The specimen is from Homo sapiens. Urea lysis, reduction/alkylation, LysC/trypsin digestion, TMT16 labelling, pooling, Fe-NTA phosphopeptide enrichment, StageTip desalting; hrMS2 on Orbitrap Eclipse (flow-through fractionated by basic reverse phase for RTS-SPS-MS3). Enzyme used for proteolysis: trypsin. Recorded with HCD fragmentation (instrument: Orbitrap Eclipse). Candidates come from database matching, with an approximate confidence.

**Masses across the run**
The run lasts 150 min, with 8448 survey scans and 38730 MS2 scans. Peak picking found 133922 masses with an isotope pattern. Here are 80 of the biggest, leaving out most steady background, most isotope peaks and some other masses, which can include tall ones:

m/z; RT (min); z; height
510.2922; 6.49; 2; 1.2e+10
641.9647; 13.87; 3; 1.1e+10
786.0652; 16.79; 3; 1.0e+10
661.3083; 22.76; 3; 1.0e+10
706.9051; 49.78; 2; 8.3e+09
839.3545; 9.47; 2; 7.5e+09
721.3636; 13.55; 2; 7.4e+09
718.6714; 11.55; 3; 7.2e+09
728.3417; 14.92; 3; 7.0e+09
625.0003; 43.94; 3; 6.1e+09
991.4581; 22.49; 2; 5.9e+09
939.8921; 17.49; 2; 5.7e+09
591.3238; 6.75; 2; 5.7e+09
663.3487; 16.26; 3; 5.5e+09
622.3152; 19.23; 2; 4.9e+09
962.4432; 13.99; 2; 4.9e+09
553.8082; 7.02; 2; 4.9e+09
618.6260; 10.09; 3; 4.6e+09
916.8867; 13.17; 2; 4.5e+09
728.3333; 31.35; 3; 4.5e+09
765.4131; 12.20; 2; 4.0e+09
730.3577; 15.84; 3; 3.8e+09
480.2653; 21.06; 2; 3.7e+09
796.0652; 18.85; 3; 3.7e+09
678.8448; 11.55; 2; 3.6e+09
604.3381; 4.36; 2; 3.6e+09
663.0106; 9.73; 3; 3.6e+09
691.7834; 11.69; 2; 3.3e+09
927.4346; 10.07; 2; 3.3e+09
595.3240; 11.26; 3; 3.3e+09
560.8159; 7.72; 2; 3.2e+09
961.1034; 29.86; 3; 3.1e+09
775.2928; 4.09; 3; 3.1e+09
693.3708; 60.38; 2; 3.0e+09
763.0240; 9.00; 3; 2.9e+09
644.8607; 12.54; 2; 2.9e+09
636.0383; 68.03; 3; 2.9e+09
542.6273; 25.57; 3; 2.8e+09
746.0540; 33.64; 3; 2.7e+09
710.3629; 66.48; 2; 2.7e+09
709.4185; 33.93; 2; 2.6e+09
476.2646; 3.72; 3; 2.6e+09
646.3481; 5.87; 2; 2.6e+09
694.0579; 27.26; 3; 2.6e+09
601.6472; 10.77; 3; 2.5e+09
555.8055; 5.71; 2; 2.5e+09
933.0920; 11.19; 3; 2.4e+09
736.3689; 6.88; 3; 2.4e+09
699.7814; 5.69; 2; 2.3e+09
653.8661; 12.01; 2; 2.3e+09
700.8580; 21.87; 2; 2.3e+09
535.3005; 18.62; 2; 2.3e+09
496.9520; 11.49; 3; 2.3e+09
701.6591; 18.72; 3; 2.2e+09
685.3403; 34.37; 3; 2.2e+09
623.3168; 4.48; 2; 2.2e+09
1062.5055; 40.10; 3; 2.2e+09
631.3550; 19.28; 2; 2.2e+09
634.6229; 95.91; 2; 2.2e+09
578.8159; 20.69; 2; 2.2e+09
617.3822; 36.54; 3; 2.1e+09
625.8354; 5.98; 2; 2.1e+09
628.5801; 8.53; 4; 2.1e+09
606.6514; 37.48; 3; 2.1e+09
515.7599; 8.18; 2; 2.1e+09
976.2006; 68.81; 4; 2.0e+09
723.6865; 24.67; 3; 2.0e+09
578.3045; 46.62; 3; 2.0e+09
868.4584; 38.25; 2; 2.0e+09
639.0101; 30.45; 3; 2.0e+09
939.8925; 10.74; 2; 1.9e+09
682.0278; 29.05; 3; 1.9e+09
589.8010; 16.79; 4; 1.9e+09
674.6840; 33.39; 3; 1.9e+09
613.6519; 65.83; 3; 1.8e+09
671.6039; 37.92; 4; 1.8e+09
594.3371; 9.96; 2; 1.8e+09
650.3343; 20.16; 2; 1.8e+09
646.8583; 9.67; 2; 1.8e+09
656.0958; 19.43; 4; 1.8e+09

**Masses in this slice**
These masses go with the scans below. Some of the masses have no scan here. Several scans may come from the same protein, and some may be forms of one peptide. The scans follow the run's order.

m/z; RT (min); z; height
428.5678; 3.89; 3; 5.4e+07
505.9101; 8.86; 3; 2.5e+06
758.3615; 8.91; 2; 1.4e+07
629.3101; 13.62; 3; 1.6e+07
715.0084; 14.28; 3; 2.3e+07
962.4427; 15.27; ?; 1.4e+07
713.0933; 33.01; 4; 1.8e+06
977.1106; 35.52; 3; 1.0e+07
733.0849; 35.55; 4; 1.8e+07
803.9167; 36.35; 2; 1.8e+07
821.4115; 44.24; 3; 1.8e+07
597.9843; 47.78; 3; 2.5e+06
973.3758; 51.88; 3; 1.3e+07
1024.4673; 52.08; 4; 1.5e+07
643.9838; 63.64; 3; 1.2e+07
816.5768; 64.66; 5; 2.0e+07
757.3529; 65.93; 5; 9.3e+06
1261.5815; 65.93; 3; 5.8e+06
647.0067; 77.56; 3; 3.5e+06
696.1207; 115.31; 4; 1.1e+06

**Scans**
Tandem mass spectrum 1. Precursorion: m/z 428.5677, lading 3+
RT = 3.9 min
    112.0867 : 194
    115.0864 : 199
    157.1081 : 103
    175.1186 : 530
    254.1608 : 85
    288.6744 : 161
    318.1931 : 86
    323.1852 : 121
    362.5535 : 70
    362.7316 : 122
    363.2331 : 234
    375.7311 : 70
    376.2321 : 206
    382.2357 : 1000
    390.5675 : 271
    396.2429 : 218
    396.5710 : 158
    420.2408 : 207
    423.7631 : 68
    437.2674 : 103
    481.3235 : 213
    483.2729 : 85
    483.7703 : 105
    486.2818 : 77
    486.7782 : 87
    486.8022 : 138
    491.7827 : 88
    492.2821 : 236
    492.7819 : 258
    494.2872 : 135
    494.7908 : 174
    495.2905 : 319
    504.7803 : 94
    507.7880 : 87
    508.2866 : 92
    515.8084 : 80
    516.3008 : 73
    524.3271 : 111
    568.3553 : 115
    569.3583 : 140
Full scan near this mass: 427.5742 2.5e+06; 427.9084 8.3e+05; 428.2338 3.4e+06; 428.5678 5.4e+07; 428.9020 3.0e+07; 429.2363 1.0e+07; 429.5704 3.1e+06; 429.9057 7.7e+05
Call: [+304.2071]-DRS[+79.9663]PLRR
Estimated probability: 0.65
Peak assignments:
    112.0867 : 194 = R-NH3 immonium
    115.0864 : 199 = unassigned
    157.1081 : 103 = y1-H2O
    175.1186 : 530 = y1
    254.1608 : 85 = unassigned
    288.6744 : 161 = b2²⁺
    318.1931 : 86 = unassigned
    323.1852 : 121 = b3-H3PO4²⁺
    362.5535 : 70 = unassigned
    362.7316 : 122 = unassigned
    363.2331 : 234 = unassigned
    375.7311 : 70 = unassigned
    376.2321 : 206 = unassigned
    382.2357 : 1000 = unassigned
    390.5675 : 271 = unassigned
    396.2429 : 218 = unassigned
    396.5710 : 158 = unassigned
    420.2408 : 207 = b1
    423.7631 : 68 = unassigned
    437.2674 : 103 = unassigned
    481.3235 : 213 = unassigned
    483.2729 : 85 = unassigned
    483.7703 : 105 = unassigned
    486.2818 : 77 = unassigned
    486.7782 : 87 = unassigned
    486.8022 : 138 = unassigned
    491.7827 : 88 = unassigned
    492.2821 : 236 = unassigned
    492.7819 : 258 = unassigned
    494.2872 : 135 = unassigned
    494.7908 : 174 = unassigned
    495.2905 : 319 = unassigned
    504.7803 : 94 = unassigned
    507.7880 : 87 = unassigned
    508.2866 : 92 = unassigned
    515.8084 : 80 = unassigned
    516.3008 : 73 = unassigned
    524.3271 : 111 = y4-NH3
    568.3553 : 115 = unassigned
    569.3583 : 140 = unassigned

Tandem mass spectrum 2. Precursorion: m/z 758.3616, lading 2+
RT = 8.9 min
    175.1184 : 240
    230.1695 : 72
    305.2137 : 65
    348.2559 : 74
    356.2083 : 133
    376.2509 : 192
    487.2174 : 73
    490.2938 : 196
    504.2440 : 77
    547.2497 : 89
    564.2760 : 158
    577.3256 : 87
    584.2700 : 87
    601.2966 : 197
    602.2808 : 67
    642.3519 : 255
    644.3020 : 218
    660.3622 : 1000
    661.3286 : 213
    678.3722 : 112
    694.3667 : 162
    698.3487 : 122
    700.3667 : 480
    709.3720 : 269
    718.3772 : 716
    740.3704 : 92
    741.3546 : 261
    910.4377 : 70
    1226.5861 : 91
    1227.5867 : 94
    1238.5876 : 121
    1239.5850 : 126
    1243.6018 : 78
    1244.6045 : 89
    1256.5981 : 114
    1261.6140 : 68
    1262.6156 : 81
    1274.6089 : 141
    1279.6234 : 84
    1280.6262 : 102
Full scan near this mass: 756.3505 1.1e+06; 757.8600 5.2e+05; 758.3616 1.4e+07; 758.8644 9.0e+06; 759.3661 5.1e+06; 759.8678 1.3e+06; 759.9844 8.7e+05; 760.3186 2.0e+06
Call: [+304.2071]-ANST[+79.9663]PPPYER
Estimated probability: 0.98
Peak assignments:
    175.1184 : 240 = y1
    230.1695 : 72 = unassigned
    305.2137 : 65 = cleaved tag
    348.2559 : 74 = a1
    356.2083 : 133 = unassigned
    376.2509 : 192 = b1
    487.2174 : 73 = int PPYE
    490.2938 : 196 = b2
    504.2440 : 77 = unassigned
    547.2497 : 89 = y4-NH3
    564.2760 : 158 = y4
    577.3256 : 87 = b3
    584.2700 : 87 = int PPPYE
    601.2966 : 197 = unassigned
    602.2808 : 67 = unassigned
    642.3519 : 255 = unassigned
    644.3020 : 218 = y5-NH3
    660.3622 : 1000 = b4-H3PO4
    661.3286 : 213 = y5
    678.3722 : 112 = unassigned
    694.3667 : 162 = unassigned
    698.3487 : 122 = unassigned
    700.3667 : 480 = unassigned
    709.3720 : 269 = precursor-H3PO4²⁺
    718.3772 : 716 = unassigned
    740.3704 : 92 = y6-H2O
    741.3546 : 261 = y6-NH3
    910.4377 : 70 = unassigned
    1226.5861 : 91 = unassigned
    1227.5867 : 94 = unassigned
    1238.5876 : 121 = unassigned
    1239.5850 : 126 = unassigned
    1243.6018 : 78 = unassigned
    1244.6045 : 89 = unassigned
    1256.5981 : 114 = unassigned
    1261.6140 : 68 = unassigned
    1262.6156 : 81 = unassigned
    1274.6089 : 141 = unassigned
    1279.6234 : 84 = unassigned
    1280.6262 : 102 = unassigned

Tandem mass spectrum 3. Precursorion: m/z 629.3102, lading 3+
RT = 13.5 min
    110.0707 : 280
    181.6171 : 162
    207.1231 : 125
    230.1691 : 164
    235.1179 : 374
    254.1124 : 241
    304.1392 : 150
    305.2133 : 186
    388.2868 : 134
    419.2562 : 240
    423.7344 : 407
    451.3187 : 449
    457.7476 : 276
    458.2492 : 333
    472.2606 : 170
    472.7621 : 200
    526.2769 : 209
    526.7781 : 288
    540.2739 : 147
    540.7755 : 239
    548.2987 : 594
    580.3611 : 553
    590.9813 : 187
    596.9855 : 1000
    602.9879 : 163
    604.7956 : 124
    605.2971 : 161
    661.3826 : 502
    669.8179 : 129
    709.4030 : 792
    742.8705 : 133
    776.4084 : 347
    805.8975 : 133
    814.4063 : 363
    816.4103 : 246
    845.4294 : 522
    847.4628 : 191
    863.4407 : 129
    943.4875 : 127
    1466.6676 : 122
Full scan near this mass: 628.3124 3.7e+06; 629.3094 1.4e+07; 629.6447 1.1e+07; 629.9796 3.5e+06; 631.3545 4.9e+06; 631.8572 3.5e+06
Call: [+304.2071]-NELDS[+79.9663]PHEEK[+304.2071]
Estimated probability: 0.99
Peak assignments:
    110.0707 : 280 = H immonium
    181.6171 : 162 = unassigned
    207.1231 : 125 = int PH-CO
    230.1691 : 164 = unassigned
    235.1179 : 374 = int PH
    254.1124 : 241 = unassigned
    304.1392 : 150 = unassigned
    305.2133 : 186 = cleaved tag
    388.2868 : 134 = unassigned
    419.2562 : 240 = b1
    423.7344 : 407 = y4²⁺
    451.3187 : 449 = y1
    457.7476 : 276 = unassigned
    458.2492 : 333 = unassigned
    472.2606 : 170 = y5²⁺
    472.7621 : 200 = y5²⁺+i
    526.2769 : 209 = unassigned
    526.7781 : 288 = unassigned
    540.2739 : 147 = b7-H3PO4²⁺
    540.7755 : 239 = unassigned
    548.2987 : 594 = b2
    580.3611 : 553 = y2
    590.9813 : 187 = unassigned
    596.9855 : 1000 = unassigned
    602.9879 : 163 = unassigned
    604.7956 : 124 = b8-H3PO4²⁺
    605.2971 : 161 = b8-H3PO4²⁺+i
    661.3826 : 502 = b3
    669.8179 : 129 = y8²⁺
    709.4030 : 792 = y3
    742.8705 : 133 = unassigned
    776.4084 : 347 = b4
    805.8975 : 133 = unassigned
    814.4063 : 363 = unassigned
    816.4103 : 246 = unassigned
    845.4294 : 522 = b5-H3PO4
    847.4628 : 191 = unassigned
    863.4407 : 129 = unassigned
    943.4875 : 127 = unassigned
    1466.6676 : 122 = unassigned

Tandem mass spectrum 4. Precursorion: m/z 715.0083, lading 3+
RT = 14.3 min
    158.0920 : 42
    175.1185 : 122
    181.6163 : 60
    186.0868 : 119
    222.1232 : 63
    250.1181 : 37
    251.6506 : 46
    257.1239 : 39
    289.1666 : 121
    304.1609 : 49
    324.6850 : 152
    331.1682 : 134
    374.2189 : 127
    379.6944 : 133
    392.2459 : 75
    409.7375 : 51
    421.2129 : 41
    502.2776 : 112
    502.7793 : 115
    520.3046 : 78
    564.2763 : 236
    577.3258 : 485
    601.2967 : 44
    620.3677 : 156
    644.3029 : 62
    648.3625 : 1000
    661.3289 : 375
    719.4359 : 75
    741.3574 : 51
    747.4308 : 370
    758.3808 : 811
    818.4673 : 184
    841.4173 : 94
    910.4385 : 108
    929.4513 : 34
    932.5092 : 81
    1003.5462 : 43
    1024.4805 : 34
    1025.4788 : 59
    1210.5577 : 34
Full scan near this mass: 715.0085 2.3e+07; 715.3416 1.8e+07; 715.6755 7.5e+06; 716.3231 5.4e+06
Relative to scan 2, the neutral mass is about 627.29 Da heavier. Recurring here: scan 2's y1, y4 and y5. Shifted by that mass: that scan's b1 to 1003.5462 (b8 here).
Call: [+304.2071]-SQGAVANANST[+79.9663]PPPYER
Estimated probability: 0.95
Peak assignments:
    158.0920 : 42 = y1-NH3
    175.1185 : 122 = y1
    181.6163 : 60 = unassigned
    186.0868 : 119 = int QG
    222.1232 : 63 = unassigned
    250.1181 : 37 = unassigned
    251.6506 : 46 = unassigned
    257.1239 : 39 = int QGA
    289.1666 : 121 = unassigned
    304.1609 : 49 = y2
    324.6850 : 152 = unassigned
    331.1682 : 134 = y5²⁺
    374.2189 : 127 = unassigned
    379.6944 : 133 = y6²⁺
    392.2459 : 75 = b1
    409.7375 : 51 = unassigned
    421.2129 : 41 = y7-H3PO4²⁺
    502.2776 : 112 = unassigned
    502.7793 : 115 = unassigned
    520.3046 : 78 = b2
    564.2763 : 236 = y4
    577.3258 : 485 = b3
    601.2967 : 44 = unassigned
    620.3677 : 156 = a4
    644.3029 : 62 = y5-NH3
    648.3625 : 1000 = b4
    661.3289 : 375 = y5
    719.4359 : 75 = a5
    741.3574 : 51 = y6-NH3
    747.4308 : 370 = b5
    758.3808 : 811 = y6
    818.4673 : 184 = b6
    841.4173 : 94 = y7-H3PO4
    910.4385 : 108 = unassigned
    929.4513 : 34 = unassigned
    932.5092 : 81 = b7
    1003.5462 : 43 = b8
    1024.4805 : 34 = unassigned
    1025.4788 : 59 = unassigned
    1210.5577 : 34 = unassigned

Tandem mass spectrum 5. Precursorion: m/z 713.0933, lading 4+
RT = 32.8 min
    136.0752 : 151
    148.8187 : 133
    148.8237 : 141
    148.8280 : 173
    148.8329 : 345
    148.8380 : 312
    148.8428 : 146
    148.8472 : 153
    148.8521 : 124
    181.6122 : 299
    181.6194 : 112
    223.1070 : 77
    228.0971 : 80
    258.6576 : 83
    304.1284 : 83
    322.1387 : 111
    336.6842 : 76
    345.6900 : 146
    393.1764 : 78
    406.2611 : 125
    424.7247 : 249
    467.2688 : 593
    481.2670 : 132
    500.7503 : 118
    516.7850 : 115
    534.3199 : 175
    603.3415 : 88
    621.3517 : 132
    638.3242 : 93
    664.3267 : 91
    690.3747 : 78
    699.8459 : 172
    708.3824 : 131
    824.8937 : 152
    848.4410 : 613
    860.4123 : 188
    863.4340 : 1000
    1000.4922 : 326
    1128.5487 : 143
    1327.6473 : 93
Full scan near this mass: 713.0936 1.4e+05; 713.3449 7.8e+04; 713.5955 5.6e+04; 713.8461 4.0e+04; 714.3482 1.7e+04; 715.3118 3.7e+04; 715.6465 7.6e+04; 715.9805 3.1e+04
Call: [+304.2071]-TQSSAS[+79.9663]LAASYAAQQHPQAAASYR
Estimated probability: 0.90
Lower-ranked matches: [+304.2071]-TQSS[+79.9663]ASLAASYAAQQHPQAAASYR (0.10)
Too few site-determining ions to place the modification firmly.
Peak assignments (best match):
    136.0752 : 151 = Y immonium
    148.8187 : 133 = unassigned
    148.8237 : 141 = unassigned
    148.8280 : 173 = unassigned
    148.8329 : 345 = unassigned
    148.8380 : 312 = unassigned
    148.8428 : 146 = unassigned
    148.8472 : 153 = unassigned
    148.8521 : 124 = unassigned
    181.6122 : 299 = unassigned
    181.6194 : 112 = unassigned
    223.1070 : 77 = unassigned
    228.0971 : 80 = unassigned
    258.6576 : 83 = unassigned
    304.1284 : 83 = int ASY-H2O
    322.1387 : 111 = int ASY
    336.6842 : 76 = unassigned
    345.6900 : 146 = unassigned
    393.1764 : 78 = int AASY
    406.2611 : 125 = b1
    424.7247 : 249 = unassigned
    467.2688 : 593 = unassigned
    481.2670 : 132 = unassigned
    500.7503 : 118 = y9²⁺
    516.7850 : 115 = unassigned
    534.3199 : 175 = b2
    603.3415 : 88 = b3-H2O
    621.3517 : 132 = b3
    638.3242 : 93 = y6
    664.3267 : 91 = y12²⁺
    690.3747 : 78 = b4-H2O
    699.8459 : 172 = y13²⁺
    708.3824 : 131 = b4
    824.8937 : 152 = y15²⁺
    848.4410 : 613 = b6-H3PO4
    860.4123 : 188 = y16²⁺
    863.4340 : 1000 = y8
    1000.4922 : 326 = y9
    1128.5487 : 143 = y10
    1327.6473 : 93 = y12

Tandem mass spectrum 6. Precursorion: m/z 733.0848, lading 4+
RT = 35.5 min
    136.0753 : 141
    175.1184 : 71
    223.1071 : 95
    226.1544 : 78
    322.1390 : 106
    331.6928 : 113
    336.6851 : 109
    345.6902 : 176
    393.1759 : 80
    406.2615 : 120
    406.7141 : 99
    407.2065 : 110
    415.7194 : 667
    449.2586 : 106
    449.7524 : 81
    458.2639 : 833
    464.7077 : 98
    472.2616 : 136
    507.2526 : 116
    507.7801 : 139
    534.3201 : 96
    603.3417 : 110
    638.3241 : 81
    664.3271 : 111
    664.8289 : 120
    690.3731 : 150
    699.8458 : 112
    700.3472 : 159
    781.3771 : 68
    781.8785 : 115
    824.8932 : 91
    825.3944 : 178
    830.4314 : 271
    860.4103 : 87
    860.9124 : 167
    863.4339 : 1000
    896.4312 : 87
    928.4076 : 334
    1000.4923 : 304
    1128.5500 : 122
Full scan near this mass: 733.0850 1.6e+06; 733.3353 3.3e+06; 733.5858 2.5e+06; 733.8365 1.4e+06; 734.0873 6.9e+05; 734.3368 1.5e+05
Compared with scan 5, this peptide measures about 79.97 Da heavier. Recurring here: that scan's y6, y8, y9, y10, y12²⁺, y13²⁺, y15²⁺ and y16²⁺.
Call: [+304.2071]-TQS[+79.9663]SAS[+79.9663]LAASYAAQQHPQAAASYR
Estimated probability: 0.70
Lower-ranked matches: [+304.2071]-TQSS[+79.9663]AS[+79.9663]LAASYAAQQHPQAAASYR (0.25)
Too few site-determining ions to place the modification firmly.
Peak assignments (best match):
    136.0753 : 141 = Y immonium
    175.1184 : 71 = y1
    223.1071 : 95 = unassigned
    226.1544 : 78 = unassigned
    322.1390 : 106 = int ASY
    331.6928 : 113 = unassigned
    336.6851 : 109 = unassigned
    345.6902 : 176 = unassigned
    393.1759 : 80 = int AASY
    406.2615 : 120 = b1
    406.7141 : 99 = unassigned
    407.2065 : 110 = y3-H2O
    415.7194 : 667 = unassigned
    449.2586 : 106 = unassigned
    449.7524 : 81 = unassigned
    458.2639 : 833 = unassigned
    464.7077 : 98 = unassigned
    472.2616 : 136 = unassigned
    507.2526 : 116 = unassigned
    507.7801 : 139 = unassigned
    534.3201 : 96 = b2
    603.3417 : 110 = b3-H3PO4
    638.3241 : 81 = y6
    664.3271 : 111 = y12²⁺
    664.8289 : 120 = y12²⁺+i
    690.3731 : 150 = b4-H3PO4
    699.8458 : 112 = y13²⁺
    700.3472 : 159 = y13²⁺+i
    781.3771 : 68 = y14²⁺
    781.8785 : 115 = y14²⁺+i
    824.8932 : 91 = y15²⁺
    825.3944 : 178 = y15²⁺+i
    830.4314 : 271 = unassigned
    860.4103 : 87 = y16²⁺
    860.9124 : 167 = y16²⁺+i
    863.4339 : 1000 = y8
    896.4312 : 87 = unassigned
    928.4076 : 334 = b6-H3PO4
    1000.4923 : 304 = y9
    1128.5500 : 122 = y10

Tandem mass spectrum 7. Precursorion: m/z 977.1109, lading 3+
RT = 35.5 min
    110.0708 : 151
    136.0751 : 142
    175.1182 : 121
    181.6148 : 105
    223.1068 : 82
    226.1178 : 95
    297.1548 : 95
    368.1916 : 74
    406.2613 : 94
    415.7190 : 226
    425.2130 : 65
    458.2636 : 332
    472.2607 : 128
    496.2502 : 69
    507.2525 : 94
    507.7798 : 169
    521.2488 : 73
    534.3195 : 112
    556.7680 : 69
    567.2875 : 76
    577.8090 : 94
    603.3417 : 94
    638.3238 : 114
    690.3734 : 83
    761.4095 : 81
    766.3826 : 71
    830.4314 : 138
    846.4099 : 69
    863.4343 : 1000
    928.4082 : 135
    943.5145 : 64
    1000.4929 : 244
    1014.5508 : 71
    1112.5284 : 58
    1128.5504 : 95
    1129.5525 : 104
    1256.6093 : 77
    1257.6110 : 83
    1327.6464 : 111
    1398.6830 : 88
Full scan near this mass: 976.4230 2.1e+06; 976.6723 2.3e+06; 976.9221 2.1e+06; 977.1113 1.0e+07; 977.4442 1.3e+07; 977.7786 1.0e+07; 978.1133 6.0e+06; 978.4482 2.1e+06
Against scan 5, this peptide measures about 79.97 Da heavier. The peaks in common include scan 5's b1, b2, y6, y8, y9, y10 and y12.
Call: [+304.2071]-TQS[+79.9663]SAS[+79.9663]LAASYAAQQHPQAAASYR
Estimated probability: 0.65
Lower-ranked matches: [+304.2071]-TQSS[+79.9663]AS[+79.9663]LAASYAAQQHPQAAASYR (0.35)
Too few site-determining ions to place the modification firmly.
Peak assignments (best match):
    110.0708 : 151 = H immonium
    136.0751 : 142 = Y immonium
    175.1182 : 121 = y1
    181.6148 : 105 = unassigned
    223.1068 : 82 = unassigned
    226.1178 : 95 = int PQ
    297.1548 : 95 = int PQA
    368.1916 : 74 = int PQAA
    406.2613 : 94 = b1
    415.7190 : 226 = unassigned
    425.2130 : 65 = y3
    458.2636 : 332 = unassigned
    472.2607 : 128 = unassigned
    496.2502 : 69 = y4
    507.2525 : 94 = unassigned
    507.7798 : 169 = unassigned
    521.2488 : 73 = unassigned
    534.3195 : 112 = b2
    556.7680 : 69 = unassigned
    567.2875 : 76 = y5
    577.8090 : 94 = unassigned
    603.3417 : 94 = b3-H3PO4
    638.3238 : 114 = y6
    690.3734 : 83 = b4-H3PO4
    761.4095 : 81 = b5-H3PO4
    766.3826 : 71 = y7
    830.4314 : 138 = unassigned
    846.4099 : 69 = y8-NH3
    863.4343 : 1000 = y8
    928.4082 : 135 = b6-H3PO4
    943.5145 : 64 = unassigned
    1000.4929 : 244 = y9
    1014.5508 : 71 = unassigned
    1112.5284 : 58 = b8-H3PO4
    1128.5504 : 95 = y10
    1129.5525 : 104 = y10+i
    1256.6093 : 77 = y11
    1257.6110 : 83 = y11+i
    1327.6464 : 111 = y12
    1398.6830 : 88 = y13

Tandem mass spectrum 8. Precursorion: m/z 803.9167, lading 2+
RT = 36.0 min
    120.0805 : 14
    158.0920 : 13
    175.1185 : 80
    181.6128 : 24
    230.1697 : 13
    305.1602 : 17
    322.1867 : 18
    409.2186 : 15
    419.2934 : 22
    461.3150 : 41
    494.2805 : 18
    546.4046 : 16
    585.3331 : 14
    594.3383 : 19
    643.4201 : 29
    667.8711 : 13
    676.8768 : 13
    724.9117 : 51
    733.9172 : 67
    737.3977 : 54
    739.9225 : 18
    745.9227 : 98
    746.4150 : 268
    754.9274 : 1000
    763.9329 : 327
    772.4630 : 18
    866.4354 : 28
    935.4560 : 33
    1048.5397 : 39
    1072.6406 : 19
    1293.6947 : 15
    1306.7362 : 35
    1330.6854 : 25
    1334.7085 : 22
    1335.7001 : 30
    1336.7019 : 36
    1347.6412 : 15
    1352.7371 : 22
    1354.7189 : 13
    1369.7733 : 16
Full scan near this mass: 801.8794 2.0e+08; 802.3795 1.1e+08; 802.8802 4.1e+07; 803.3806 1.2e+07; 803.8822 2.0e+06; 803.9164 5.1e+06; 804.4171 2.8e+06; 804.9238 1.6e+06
Call: [+304.2071]-RLS[+79.9663]ESQLSFR
Estimated probability: 0.99
Peak assignments:
    120.0805 : 14 = F immonium
    158.0920 : 13 = y1-NH3
    175.1185 : 80 = y1
    181.6128 : 24 = unassigned
    230.1697 : 13 = unassigned
    305.1602 : 17 = y2-NH3
    322.1867 : 18 = y2
    409.2186 : 15 = y3
    419.2934 : 22 = unassigned
    461.3150 : 41 = b1
    494.2805 : 18 = b6-H3PO4²⁺
    546.4046 : 16 = a2
    585.3331 : 14 = unassigned
    594.3383 : 19 = b8-H3PO4²⁺
    643.4201 : 29 = b3-H3PO4
    667.8711 : 13 = b9-H3PO4²⁺
    676.8768 : 13 = unassigned
    724.9117 : 51 = unassigned
    733.9172 : 67 = unassigned
    737.3977 : 54 = y6
    739.9225 : 18 = unassigned
    745.9227 : 98 = unassigned
    746.4150 : 268 = unassigned
    754.9274 : 1000 = precursor-H3PO4²⁺
    763.9329 : 327 = unassigned
    772.4630 : 18 = b4-H3PO4
    866.4354 : 28 = y7
    935.4560 : 33 = y8-H3PO4
    1048.5397 : 39 = y9-H3PO4
    1072.6406 : 19 = unassigned
    1293.6947 : 15 = unassigned
    1306.7362 : 35 = unassigned
    1330.6854 : 25 = unassigned
    1334.7085 : 22 = unassigned
    1335.7001 : 30 = unassigned
    1336.7019 : 36 = unassigned
    1347.6412 : 15 = unassigned
    1352.7371 : 22 = unassigned
    1354.7189 : 13 = unassigned
    1369.7733 : 16 = unassigned

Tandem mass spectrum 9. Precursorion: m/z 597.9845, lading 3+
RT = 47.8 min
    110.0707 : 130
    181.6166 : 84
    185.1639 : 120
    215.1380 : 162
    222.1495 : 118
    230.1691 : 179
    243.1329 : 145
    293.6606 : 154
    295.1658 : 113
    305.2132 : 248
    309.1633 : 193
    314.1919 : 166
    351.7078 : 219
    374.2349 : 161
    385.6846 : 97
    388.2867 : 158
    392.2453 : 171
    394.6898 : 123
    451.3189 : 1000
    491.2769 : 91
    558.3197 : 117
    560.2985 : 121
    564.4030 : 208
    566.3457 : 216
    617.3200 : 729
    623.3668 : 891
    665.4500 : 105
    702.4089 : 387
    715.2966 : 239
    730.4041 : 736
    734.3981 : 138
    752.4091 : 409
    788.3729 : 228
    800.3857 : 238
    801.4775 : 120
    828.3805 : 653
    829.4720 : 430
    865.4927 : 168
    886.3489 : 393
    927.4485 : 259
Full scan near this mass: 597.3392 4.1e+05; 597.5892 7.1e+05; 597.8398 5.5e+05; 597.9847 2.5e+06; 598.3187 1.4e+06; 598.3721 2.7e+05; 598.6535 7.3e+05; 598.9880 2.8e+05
Call: [+304.2071]-GES[+79.9663]GLVLEGDK[+304.2071]
Estimated probability: 0.99
Peak assignments:
    110.0707 : 130 = unassigned
    181.6166 : 84 = unassigned
    185.1639 : 120 = unassigned
    215.1380 : 162 = int LE-CO
    222.1495 : 118 = unassigned
    230.1691 : 179 = unassigned
    243.1329 : 145 = int LE
    293.6606 : 154 = unassigned
    295.1658 : 113 = unassigned
    305.2132 : 248 = cleaved tag
    309.1633 : 193 = unassigned
    314.1919 : 166 = unassigned
    351.7078 : 219 = unassigned
    374.2349 : 161 = unassigned
    385.6846 : 97 = unassigned
    388.2867 : 158 = unassigned
    392.2453 : 171 = unassigned
    394.6898 : 123 = unassigned
    451.3189 : 1000 = y1
    491.2769 : 91 = b2
    558.3197 : 117 = unassigned
    560.2985 : 121 = b3-H3PO4
    564.4030 : 208 = unassigned
    566.3457 : 216 = y2
    617.3200 : 729 = b4-H3PO4
    623.3668 : 891 = y3
    665.4500 : 105 = unassigned
    702.4089 : 387 = unassigned
    715.2966 : 239 = b4
    730.4041 : 736 = b5-H3PO4
    734.3981 : 138 = y4-H2O
    752.4091 : 409 = y4
    788.3729 : 228 = unassigned
    800.3857 : 238 = a5
    801.4775 : 120 = unassigned
    828.3805 : 653 = b5
    829.4720 : 430 = b6-H3PO4
    865.4927 : 168 = y5
    886.3489 : 393 = unassigned
    927.4485 : 259 = b6

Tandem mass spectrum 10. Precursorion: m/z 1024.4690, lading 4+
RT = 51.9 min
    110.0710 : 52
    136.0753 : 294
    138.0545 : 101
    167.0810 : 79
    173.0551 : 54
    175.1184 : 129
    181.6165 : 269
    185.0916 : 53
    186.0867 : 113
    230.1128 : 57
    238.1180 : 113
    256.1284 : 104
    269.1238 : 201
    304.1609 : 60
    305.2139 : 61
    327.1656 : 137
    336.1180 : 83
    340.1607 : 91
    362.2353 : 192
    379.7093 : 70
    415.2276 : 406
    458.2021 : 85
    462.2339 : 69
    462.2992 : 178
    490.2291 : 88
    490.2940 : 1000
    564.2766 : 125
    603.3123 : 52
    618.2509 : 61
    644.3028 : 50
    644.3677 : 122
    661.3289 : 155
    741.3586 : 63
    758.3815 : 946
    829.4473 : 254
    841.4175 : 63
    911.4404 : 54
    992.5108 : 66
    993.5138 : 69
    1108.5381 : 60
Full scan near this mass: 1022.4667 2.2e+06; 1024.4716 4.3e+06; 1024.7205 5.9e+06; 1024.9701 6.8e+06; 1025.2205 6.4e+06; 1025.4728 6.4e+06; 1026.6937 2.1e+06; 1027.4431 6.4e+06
Compared with scan 4, this peptide measures about 1951.84 Da heavier. Shared peaks include scan 4's y1, y2, y4, y5 and y6.
Call: [+304.2071]-GQPGNAYDGAGQPSAAYLSM[+15.9949]SQGAVANANST[+79.9663]PPPYER
Estimated probability: 0.75
Lower-ranked matches: [+304.2071]-GQPGNAYDGAGQPSAAYLSM[+15.9949]SQGAVANANS[+79.9663]TPPPYER (0.05)
Too few site-determining ions to place the modification firmly.
Peak assignments (best match):
    110.0710 : 52 = unassigned
    136.0753 : 294 = Y immonium
    138.0545 : 101 = unassigned
    167.0810 : 79 = int PS-H2O
    173.0551 : 54 = int DG
    175.1184 : 129 = y1
    181.6165 : 269 = unassigned
    185.0916 : 53 = int PS
    186.0867 : 113 = int NA
    230.1128 : 57 = int SAA
    238.1180 : 113 = int PSA-H2O
    256.1284 : 104 = int PSA
    269.1238 : 201 = int PGN
    304.1609 : 60 = y2
    305.2139 : 61 = cleaved tag
    327.1656 : 137 = int PSAA
    336.1180 : 83 = int YDG
    340.1607 : 91 = int PGNA
    362.2353 : 192 = b1
    379.7093 : 70 = unassigned
    415.2276 : 406 = unassigned
    458.2021 : 85 = unassigned
    462.2339 : 69 = unassigned
    462.2992 : 178 = a2
    490.2291 : 88 = int PSAAY
    490.2940 : 1000 = b2
    564.2766 : 125 = y4
    603.3123 : 52 = int PSAAYL
    618.2509 : 61 = int PGNAYD
    644.3028 : 50 = y5-NH3
    644.3677 : 122 = b4
    661.3289 : 155 = y5
    741.3586 : 63 = y6-NH3
    758.3815 : 946 = y6
    829.4473 : 254 = b6
    841.4175 : 63 = y7-H3PO4
    911.4404 : 54 = unassigned
    992.5108 : 66 = b7
    993.5138 : 69 = b7+i
    1108.5381 : 60 = unassigned

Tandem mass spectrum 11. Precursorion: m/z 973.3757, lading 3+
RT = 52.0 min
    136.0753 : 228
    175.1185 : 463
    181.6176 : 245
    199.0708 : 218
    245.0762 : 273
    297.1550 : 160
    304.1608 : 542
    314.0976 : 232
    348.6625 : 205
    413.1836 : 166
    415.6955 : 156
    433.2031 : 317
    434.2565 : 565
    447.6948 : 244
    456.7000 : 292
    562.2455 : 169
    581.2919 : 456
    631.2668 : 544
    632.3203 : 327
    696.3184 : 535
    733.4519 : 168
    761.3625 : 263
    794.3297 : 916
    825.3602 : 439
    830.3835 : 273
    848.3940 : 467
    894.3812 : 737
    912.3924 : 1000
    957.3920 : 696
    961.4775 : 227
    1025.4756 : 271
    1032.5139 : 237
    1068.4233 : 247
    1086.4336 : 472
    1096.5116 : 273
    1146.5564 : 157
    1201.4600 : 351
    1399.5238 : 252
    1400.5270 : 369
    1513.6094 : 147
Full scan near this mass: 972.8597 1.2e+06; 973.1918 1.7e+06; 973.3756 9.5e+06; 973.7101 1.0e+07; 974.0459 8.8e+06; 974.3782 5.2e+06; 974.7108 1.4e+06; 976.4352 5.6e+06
Call: [+304.2071]-EM[+15.9949]DESLANLS[+79.9663]EDEYYS[+79.9663]EEER
Estimated probability: 0.99
Peak assignments:
    136.0753 : 228 = Y immonium
    175.1185 : 463 = y1
    181.6176 : 245 = unassigned
    199.0708 : 218 = unassigned
    245.0762 : 273 = int DE
    297.1550 : 160 = unassigned
    304.1608 : 542 = y2
    314.0976 : 232 = unassigned
    348.6625 : 205 = unassigned
    413.1836 : 166 = unassigned
    415.6955 : 156 = unassigned
    433.2031 : 317 = y3
    434.2565 : 565 = b1
    447.6948 : 244 = unassigned
    456.7000 : 292 = unassigned
    562.2455 : 169 = y4
    581.2919 : 456 = b2
    631.2668 : 544 = y5-H3PO4
    632.3203 : 327 = b3-CH4SO
    696.3184 : 535 = b3
    733.4519 : 168 = unassigned
    761.3625 : 263 = b4-CH4SO
    794.3297 : 916 = y6-H3PO4
    825.3602 : 439 = b4
    830.3835 : 273 = unassigned
    848.3940 : 467 = b5-CH4SO
    894.3812 : 737 = b5-H2O
    912.3924 : 1000 = b5
    957.3920 : 696 = y7-H3PO4
    961.4775 : 227 = b6-CH4SO
    1025.4756 : 271 = b6
    1032.5139 : 237 = b7-CH4SO
    1068.4233 : 247 = unassigned
    1086.4336 : 472 = y8-H3PO4
    1096.5116 : 273 = b7
    1146.5564 : 157 = b8-CH4SO
    1201.4600 : 351 = y9-H3PO4
    1399.5238 : 252 = unassigned
    1400.5270 : 369 = unassigned
    1513.6094 : 147 = unassigned

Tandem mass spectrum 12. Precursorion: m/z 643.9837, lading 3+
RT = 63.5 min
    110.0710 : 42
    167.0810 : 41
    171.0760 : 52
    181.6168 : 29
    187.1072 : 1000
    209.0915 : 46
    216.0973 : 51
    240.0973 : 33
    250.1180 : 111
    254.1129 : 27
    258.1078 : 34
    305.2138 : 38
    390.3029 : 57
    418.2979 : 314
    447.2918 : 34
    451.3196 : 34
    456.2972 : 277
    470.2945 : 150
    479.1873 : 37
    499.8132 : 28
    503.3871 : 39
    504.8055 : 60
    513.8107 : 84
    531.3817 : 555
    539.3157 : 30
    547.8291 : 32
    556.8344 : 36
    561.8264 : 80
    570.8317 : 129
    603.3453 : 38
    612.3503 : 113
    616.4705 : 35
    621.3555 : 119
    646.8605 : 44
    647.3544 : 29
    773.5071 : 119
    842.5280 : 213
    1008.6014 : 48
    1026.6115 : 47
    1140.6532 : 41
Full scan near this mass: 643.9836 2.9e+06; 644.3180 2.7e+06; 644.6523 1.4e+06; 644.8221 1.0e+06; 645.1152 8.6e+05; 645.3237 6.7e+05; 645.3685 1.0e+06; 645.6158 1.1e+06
Call: [+304.2071]-LIIES[+79.9663]PSNTSSTEPA
Estimated probability: 0.98
Peak assignments:
    110.0710 : 42 = unassigned
    167.0810 : 41 = unassigned
    171.0760 : 52 = unassigned
    181.6168 : 29 = unassigned
    187.1072 : 1000 = y2
    209.0915 : 46 = unassigned
    216.0973 : 51 = int NT
    240.0973 : 33 = unassigned
    250.1180 : 111 = unassigned
    254.1129 : 27 = unassigned
    258.1078 : 34 = unassigned
    305.2138 : 38 = cleaved tag
    390.3029 : 57 = a1
    418.2979 : 314 = b1
    447.2918 : 34 = unassigned
    451.3196 : 34 = unassigned
    456.2972 : 277 = unassigned
    470.2945 : 150 = unassigned
    479.1873 : 37 = unassigned
    499.8132 : 28 = unassigned
    503.3871 : 39 = a2
    504.8055 : 60 = unassigned
    513.8107 : 84 = unassigned
    531.3817 : 555 = b2
    539.3157 : 30 = unassigned
    547.8291 : 32 = unassigned
    556.8344 : 36 = unassigned
    561.8264 : 80 = unassigned
    570.8317 : 129 = unassigned
    603.3453 : 38 = unassigned
    612.3503 : 113 = unassigned
    616.4705 : 35 = a3
    621.3555 : 119 = unassigned
    646.8605 : 44 = unassigned
    647.3544 : 29 = unassigned
    773.5071 : 119 = b4
    842.5280 : 213 = b5-H3PO4
    1008.6014 : 48 = unassigned
    1026.6115 : 47 = b7-H3PO4
    1140.6532 : 41 = b8-H3PO4

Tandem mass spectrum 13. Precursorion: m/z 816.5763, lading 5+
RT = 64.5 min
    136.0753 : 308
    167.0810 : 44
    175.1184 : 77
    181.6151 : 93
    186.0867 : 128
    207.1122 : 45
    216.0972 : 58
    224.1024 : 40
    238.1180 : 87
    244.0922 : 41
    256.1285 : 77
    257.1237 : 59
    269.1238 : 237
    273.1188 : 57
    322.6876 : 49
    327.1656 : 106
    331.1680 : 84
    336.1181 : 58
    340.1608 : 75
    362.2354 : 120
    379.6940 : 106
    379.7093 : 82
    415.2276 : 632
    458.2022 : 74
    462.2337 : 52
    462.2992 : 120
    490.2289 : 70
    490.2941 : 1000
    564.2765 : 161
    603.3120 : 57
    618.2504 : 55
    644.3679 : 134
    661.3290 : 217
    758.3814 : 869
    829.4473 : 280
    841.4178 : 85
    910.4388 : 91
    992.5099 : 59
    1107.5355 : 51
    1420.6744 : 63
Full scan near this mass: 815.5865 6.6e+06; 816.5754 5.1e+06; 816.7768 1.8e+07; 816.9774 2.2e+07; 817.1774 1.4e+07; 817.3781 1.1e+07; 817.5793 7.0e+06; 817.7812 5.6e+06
Compared with scan 4, the neutral mass is about 1935.84 Da heavier. Shared peaks include that scan's y1, y4, y5, y5²⁺, y6 and y6²⁺.
Call: [+304.2071]-GQPGNAYDGAGQPSAAYLSMSQGAVANANST[+79.9663]PPPYER
Estimated probability: 0.75
Lower-ranked matches: [+304.2071]-GQPGNAYDGAGQPSAAYLSMSQGAVANANS[+79.9663]TPPPYER (0.05)
Too few site-determining ions to place the modification firmly.
Peak assignments (best match):
    136.0753 : 308 = Y immonium
    167.0810 : 44 = unassigned
    175.1184 : 77 = y1
    181.6151 : 93 = unassigned
    186.0867 : 128 = int NA
    207.1122 : 45 = unassigned
    216.0972 : 58 = int SQ
    224.1024 : 40 = unassigned
    238.1180 : 87 = int PSA-H2O
    244.0922 : 41 = int DGA
    256.1285 : 77 = int PSA
    257.1237 : 59 = int AGQ
    269.1238 : 237 = int PGN
    273.1188 : 57 = int SQG
    322.6876 : 49 = unassigned
    327.1656 : 106 = int PSAA
    331.1680 : 84 = y5²⁺
    336.1181 : 58 = int YDG
    340.1608 : 75 = int PGNA
    362.2354 : 120 = b1
    379.6940 : 106 = y6²⁺
    379.7093 : 82 = unassigned
    415.2276 : 632 = unassigned
    458.2022 : 74 = unassigned
    462.2337 : 52 = unassigned
    462.2992 : 120 = a2
    490.2289 : 70 = int PSAAY
    490.2941 : 1000 = b2
    564.2765 : 161 = y4
    603.3120 : 57 = int PSAAYL
    618.2504 : 55 = int PGNAYD
    644.3679 : 134 = b4
    661.3290 : 217 = y5
    758.3814 : 869 = y6
    829.4473 : 280 = b6
    841.4178 : 85 = y7-H3PO4
    910.4388 : 91 = unassigned
    992.5099 : 59 = b7
    1107.5355 : 51 = b8
    1420.6744 : 63 = b12

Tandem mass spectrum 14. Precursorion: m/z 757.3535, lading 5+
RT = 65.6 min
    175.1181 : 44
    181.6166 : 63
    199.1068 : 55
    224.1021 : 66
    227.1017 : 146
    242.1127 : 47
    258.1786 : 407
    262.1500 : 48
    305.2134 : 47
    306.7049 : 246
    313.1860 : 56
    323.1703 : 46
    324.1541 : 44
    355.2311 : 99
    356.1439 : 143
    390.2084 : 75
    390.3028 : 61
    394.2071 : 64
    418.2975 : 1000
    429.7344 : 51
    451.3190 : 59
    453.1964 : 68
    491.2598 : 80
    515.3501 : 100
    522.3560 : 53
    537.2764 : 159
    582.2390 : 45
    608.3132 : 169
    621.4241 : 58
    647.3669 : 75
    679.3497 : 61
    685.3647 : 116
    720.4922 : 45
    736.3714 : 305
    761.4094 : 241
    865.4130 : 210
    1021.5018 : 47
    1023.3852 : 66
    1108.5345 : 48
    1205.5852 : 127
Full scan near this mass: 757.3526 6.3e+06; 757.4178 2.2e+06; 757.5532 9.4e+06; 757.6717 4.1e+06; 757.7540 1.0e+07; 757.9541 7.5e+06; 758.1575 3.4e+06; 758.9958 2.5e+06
Call: [+304.2071]-LPPPPPQAPPEEENES[+79.9663]EPEEPSGVEGAAFQSR
Estimated probability: 0.90
Peak assignments:
    175.1181 : 44 = y1
    181.6166 : 63 = unassigned
    199.1068 : 55 = int PE-CO
    224.1021 : 66 = int PSG-H2O
    227.1017 : 146 = int PE
    242.1127 : 47 = int PSG
    258.1786 : 407 = unassigned
    262.1500 : 48 = y2
    305.2134 : 47 = cleaved tag
    306.7049 : 246 = unassigned
    313.1860 : 56 = unassigned
    323.1703 : 46 = int PPQ
    324.1541 : 44 = int PPE
    355.2311 : 99 = unassigned
    356.1439 : 143 = int PEE
    390.2084 : 75 = y3
    390.3028 : 61 = a1
    394.2071 : 64 = int PPQA
    418.2975 : 1000 = b1
    429.7344 : 51 = unassigned
    451.3190 : 59 = unassigned
    453.1964 : 68 = int PPEE
    491.2598 : 80 = int PPPQA
    515.3501 : 100 = b2
    522.3560 : 53 = unassigned
    537.2764 : 159 = y4
    582.2390 : 45 = int PPEEE
    608.3132 : 169 = y5
    621.4241 : 58 = unassigned
    647.3669 : 75 = unassigned
    679.3497 : 61 = y6
    685.3647 : 116 = unassigned
    720.4922 : 45 = unassigned
    736.3714 : 305 = y7
    761.4094 : 241 = unassigned
    865.4130 : 210 = y8
    1021.5018 : 47 = y10
    1023.3852 : 66 = unassigned
    1108.5345 : 48 = y11
    1205.5852 : 127 = y12
Probably co-isolated: [+304.2071]-NIDNPALADIYTEHAHQVVVAK[+304.2071], 4+, precursor 757.42. Ions: y1 451.3190, y2 522.3560, y3 621.4241, b3 647.3669, y4 720.4922, b4 761.4094

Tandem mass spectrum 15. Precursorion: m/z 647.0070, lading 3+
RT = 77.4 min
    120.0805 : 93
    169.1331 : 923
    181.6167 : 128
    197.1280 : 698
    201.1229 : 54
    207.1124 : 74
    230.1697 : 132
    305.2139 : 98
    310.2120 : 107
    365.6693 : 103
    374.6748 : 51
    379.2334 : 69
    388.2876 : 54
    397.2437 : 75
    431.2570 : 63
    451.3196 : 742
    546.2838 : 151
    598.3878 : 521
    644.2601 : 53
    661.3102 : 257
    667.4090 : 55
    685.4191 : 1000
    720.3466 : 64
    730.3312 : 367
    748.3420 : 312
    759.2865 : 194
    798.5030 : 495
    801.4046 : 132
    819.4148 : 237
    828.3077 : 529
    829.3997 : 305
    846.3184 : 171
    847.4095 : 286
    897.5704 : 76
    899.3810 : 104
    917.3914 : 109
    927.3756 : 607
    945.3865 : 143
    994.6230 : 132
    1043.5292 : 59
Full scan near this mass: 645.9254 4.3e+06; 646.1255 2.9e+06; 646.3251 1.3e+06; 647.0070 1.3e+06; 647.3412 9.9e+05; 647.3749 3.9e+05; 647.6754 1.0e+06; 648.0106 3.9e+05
Call: [+304.2071]-GS[+79.9663]DDSVPVISFK[+304.2071]
Estimated probability: 0.99
Peak assignments:
    120.0805 : 93 = F immonium
    169.1331 : 923 = int VP-CO
    181.6167 : 128 = unassigned
    197.1280 : 698 = int VP
    201.1229 : 54 = int IS
    207.1124 : 74 = unassigned
    230.1697 : 132 = unassigned
    305.2139 : 98 = cleaved tag
    310.2120 : 107 = int PVI
    365.6693 : 103 = unassigned
    374.6748 : 51 = unassigned
    379.2334 : 69 = unassigned
    388.2876 : 54 = unassigned
    397.2437 : 75 = int PVIS
    431.2570 : 63 = b2-H3PO4
    451.3196 : 742 = y1
    546.2838 : 151 = b3-H3PO4
    598.3878 : 521 = y2
    644.2601 : 53 = b3
    661.3102 : 257 = b4-H3PO4
    667.4090 : 55 = y3-H2O
    685.4191 : 1000 = y3
    720.3466 : 64 = unassigned
    730.3312 : 367 = unassigned
    748.3420 : 312 = b5-H3PO4
    759.2865 : 194 = b4
    798.5030 : 495 = y4
    801.4046 : 132 = unassigned
    819.4148 : 237 = unassigned
    828.3077 : 529 = b5-H2O
    829.3997 : 305 = unassigned
    846.3184 : 171 = b5
    847.4095 : 286 = b6-H3PO4
    897.5704 : 76 = y5
    899.3810 : 104 = unassigned
    917.3914 : 109 = a6
    927.3756 : 607 = b6-H2O
    945.3865 : 143 = b6
    994.6230 : 132 = y6
    1043.5292 : 59 = b8-H3PO4

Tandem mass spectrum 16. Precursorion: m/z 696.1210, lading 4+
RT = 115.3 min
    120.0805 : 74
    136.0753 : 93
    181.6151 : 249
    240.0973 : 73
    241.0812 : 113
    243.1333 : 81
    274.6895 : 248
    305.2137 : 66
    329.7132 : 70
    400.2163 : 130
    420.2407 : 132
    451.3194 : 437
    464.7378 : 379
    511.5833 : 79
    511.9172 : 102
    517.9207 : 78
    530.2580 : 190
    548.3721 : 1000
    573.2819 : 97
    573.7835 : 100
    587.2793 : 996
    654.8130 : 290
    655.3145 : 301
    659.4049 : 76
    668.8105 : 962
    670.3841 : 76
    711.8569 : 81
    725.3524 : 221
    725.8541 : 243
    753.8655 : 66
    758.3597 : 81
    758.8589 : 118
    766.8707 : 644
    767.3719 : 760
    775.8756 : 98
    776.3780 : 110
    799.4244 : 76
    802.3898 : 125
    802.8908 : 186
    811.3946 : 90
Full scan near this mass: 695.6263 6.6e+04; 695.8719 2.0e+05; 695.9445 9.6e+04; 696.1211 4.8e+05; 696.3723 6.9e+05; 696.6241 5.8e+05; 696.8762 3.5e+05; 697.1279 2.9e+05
Call: [+304.2071]-DLHEEMNYITAIIEEQPK[+304.2071]
Estimated probability: 0.99
Peak assignments:
    120.0805 : 74 = unassigned
    136.0753 : 93 = Y immonium
    181.6151 : 249 = unassigned
    240.0973 : 73 = unassigned
    241.0812 : 113 = unassigned
    243.1333 : 81 = int IE
    274.6895 : 248 = y2²⁺
    305.2137 : 66 = cleaved tag
    329.7132 : 70 = unassigned
    400.2163 : 130 = b4²⁺
    420.2407 : 132 = b1
    451.3194 : 437 = y1
    464.7378 : 379 = b5²⁺
    511.5833 : 79 = unassigned
    511.9172 : 102 = unassigned
    517.9207 : 78 = unassigned
    530.2580 : 190 = b6²⁺
    548.3721 : 1000 = y2
    573.2819 : 97 = unassigned
    573.7835 : 100 = unassigned
    587.2793 : 996 = b7²⁺
    654.8130 : 290 = unassigned
    655.3145 : 301 = unassigned
    659.4049 : 76 = y3-NH3
    668.8105 : 962 = b8²⁺
    670.3841 : 76 = b3
    711.8569 : 81 = unassigned
    725.3524 : 221 = b9²⁺
    725.8541 : 243 = b9²⁺+i
    753.8655 : 66 = unassigned
    758.3597 : 81 = unassigned
    758.8589 : 118 = unassigned
    766.8707 : 644 = b10-H2O²⁺
    767.3719 : 760 = b10-H2O²⁺+i
    775.8756 : 98 = b10²⁺
    776.3780 : 110 = b10²⁺+i
    799.4244 : 76 = b4
    802.3898 : 125 = b11-H2O²⁺
    802.8908 : 186 = b11-H2O²⁺+i
    811.3946 : 90 = b11²⁺

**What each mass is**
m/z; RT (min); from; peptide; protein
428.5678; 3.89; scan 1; [+304.2071]-DRS[+79.9663]PLRR (uncertain); RBM14 (or a close relative), if the peptide is right
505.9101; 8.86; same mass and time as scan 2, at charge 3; [+304.2071]-ANST[+79.9663]PPPYER; RBM14
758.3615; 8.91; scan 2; [+304.2071]-ANST[+79.9663]PPPYER; RBM14
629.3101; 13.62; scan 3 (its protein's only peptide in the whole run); [+304.2071]-NELDS[+79.9663]PHEEK[+304.2071]; TRMT10A (rests on one peptide)
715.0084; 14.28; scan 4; [+304.2071]-SQGAVANANST[+79.9663]PPPYER; RBM14
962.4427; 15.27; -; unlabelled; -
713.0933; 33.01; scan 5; [+304.2071]-TQSSAS[+79.9663]LAASYAAQQHPQAAASYR (site uncertain); RBM14
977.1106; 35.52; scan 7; [+304.2071]-TQS[+79.9663]SAS[+79.9663]LAASYAAQQHPQAAASYR (site uncertain); RBM14
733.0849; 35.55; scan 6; [+304.2071]-TQS[+79.9663]SAS[+79.9663]LAASYAAQQHPQAAASYR (site uncertain); RBM14
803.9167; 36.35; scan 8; [+304.2071]-RLS[+79.9663]ESQLSFR; RBM14
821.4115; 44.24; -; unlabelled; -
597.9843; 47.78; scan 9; [+304.2071]-GES[+79.9663]GLVLEGDK[+304.2071]; RPS6KC1
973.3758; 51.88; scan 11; [+304.2071]-EM[+15.9949]DESLANLS[+79.9663]EDEYYS[+79.9663]EEER; KDM1A
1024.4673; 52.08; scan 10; [+304.2071]-GQPGNAYDGAGQPSAAYLSM[+15.9949]SQGAVANANST[+79.9663]PPPYER (uncertain); RBM14, if the peptide is right
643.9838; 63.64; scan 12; [+304.2071]-LIIES[+79.9663]PSNTSSTEPA; COIL
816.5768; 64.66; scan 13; [+304.2071]-GQPGNAYDGAGQPSAAYLSMSQGAVANANST[+79.9663]PPPYER (uncertain); RBM14, if the peptide is right
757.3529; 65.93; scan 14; [+304.2071]-LPPPPPQAPPEEENES[+79.9663]EPEEPSGVEGAAFQSR; KDM1A
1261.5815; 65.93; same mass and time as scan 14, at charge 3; [+304.2071]-LPPPPPQAPPEEENES[+79.9663]EPEEPSGVEGAAFQSR; KDM1A
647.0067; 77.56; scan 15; [+304.2071]-GS[+79.9663]DDSVPVISFK[+304.2071]; RPS6KC1
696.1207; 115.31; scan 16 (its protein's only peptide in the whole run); [+304.2071]-DLHEEMNYITAIIEEQPK[+304.2071]; FNTA (rests on one peptide)

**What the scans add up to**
- Scans 2, 4, 5, 6, 7 and 8: 4 peptides of RNA-binding protein 14 (RBM14, Q96PK6). These scans cover residues 518-541, 562-578 and 616-625 of its 669 residues. Scans 1, 10 and 13 may belong here too.
- Scans 9 and 15: 2 peptides of Ribosomal protein S6 kinase delta-1 (RPS6KC1, Q96S38). These scans cover residues 663-674 and 870-880 of its 1066 residues.
- Scans 11 and 14: 2 peptides of Lysine-specific histone demethylase 1A (KDM1A, O60341). These scans cover residues 122-141 and 151-182 of its 852 residues.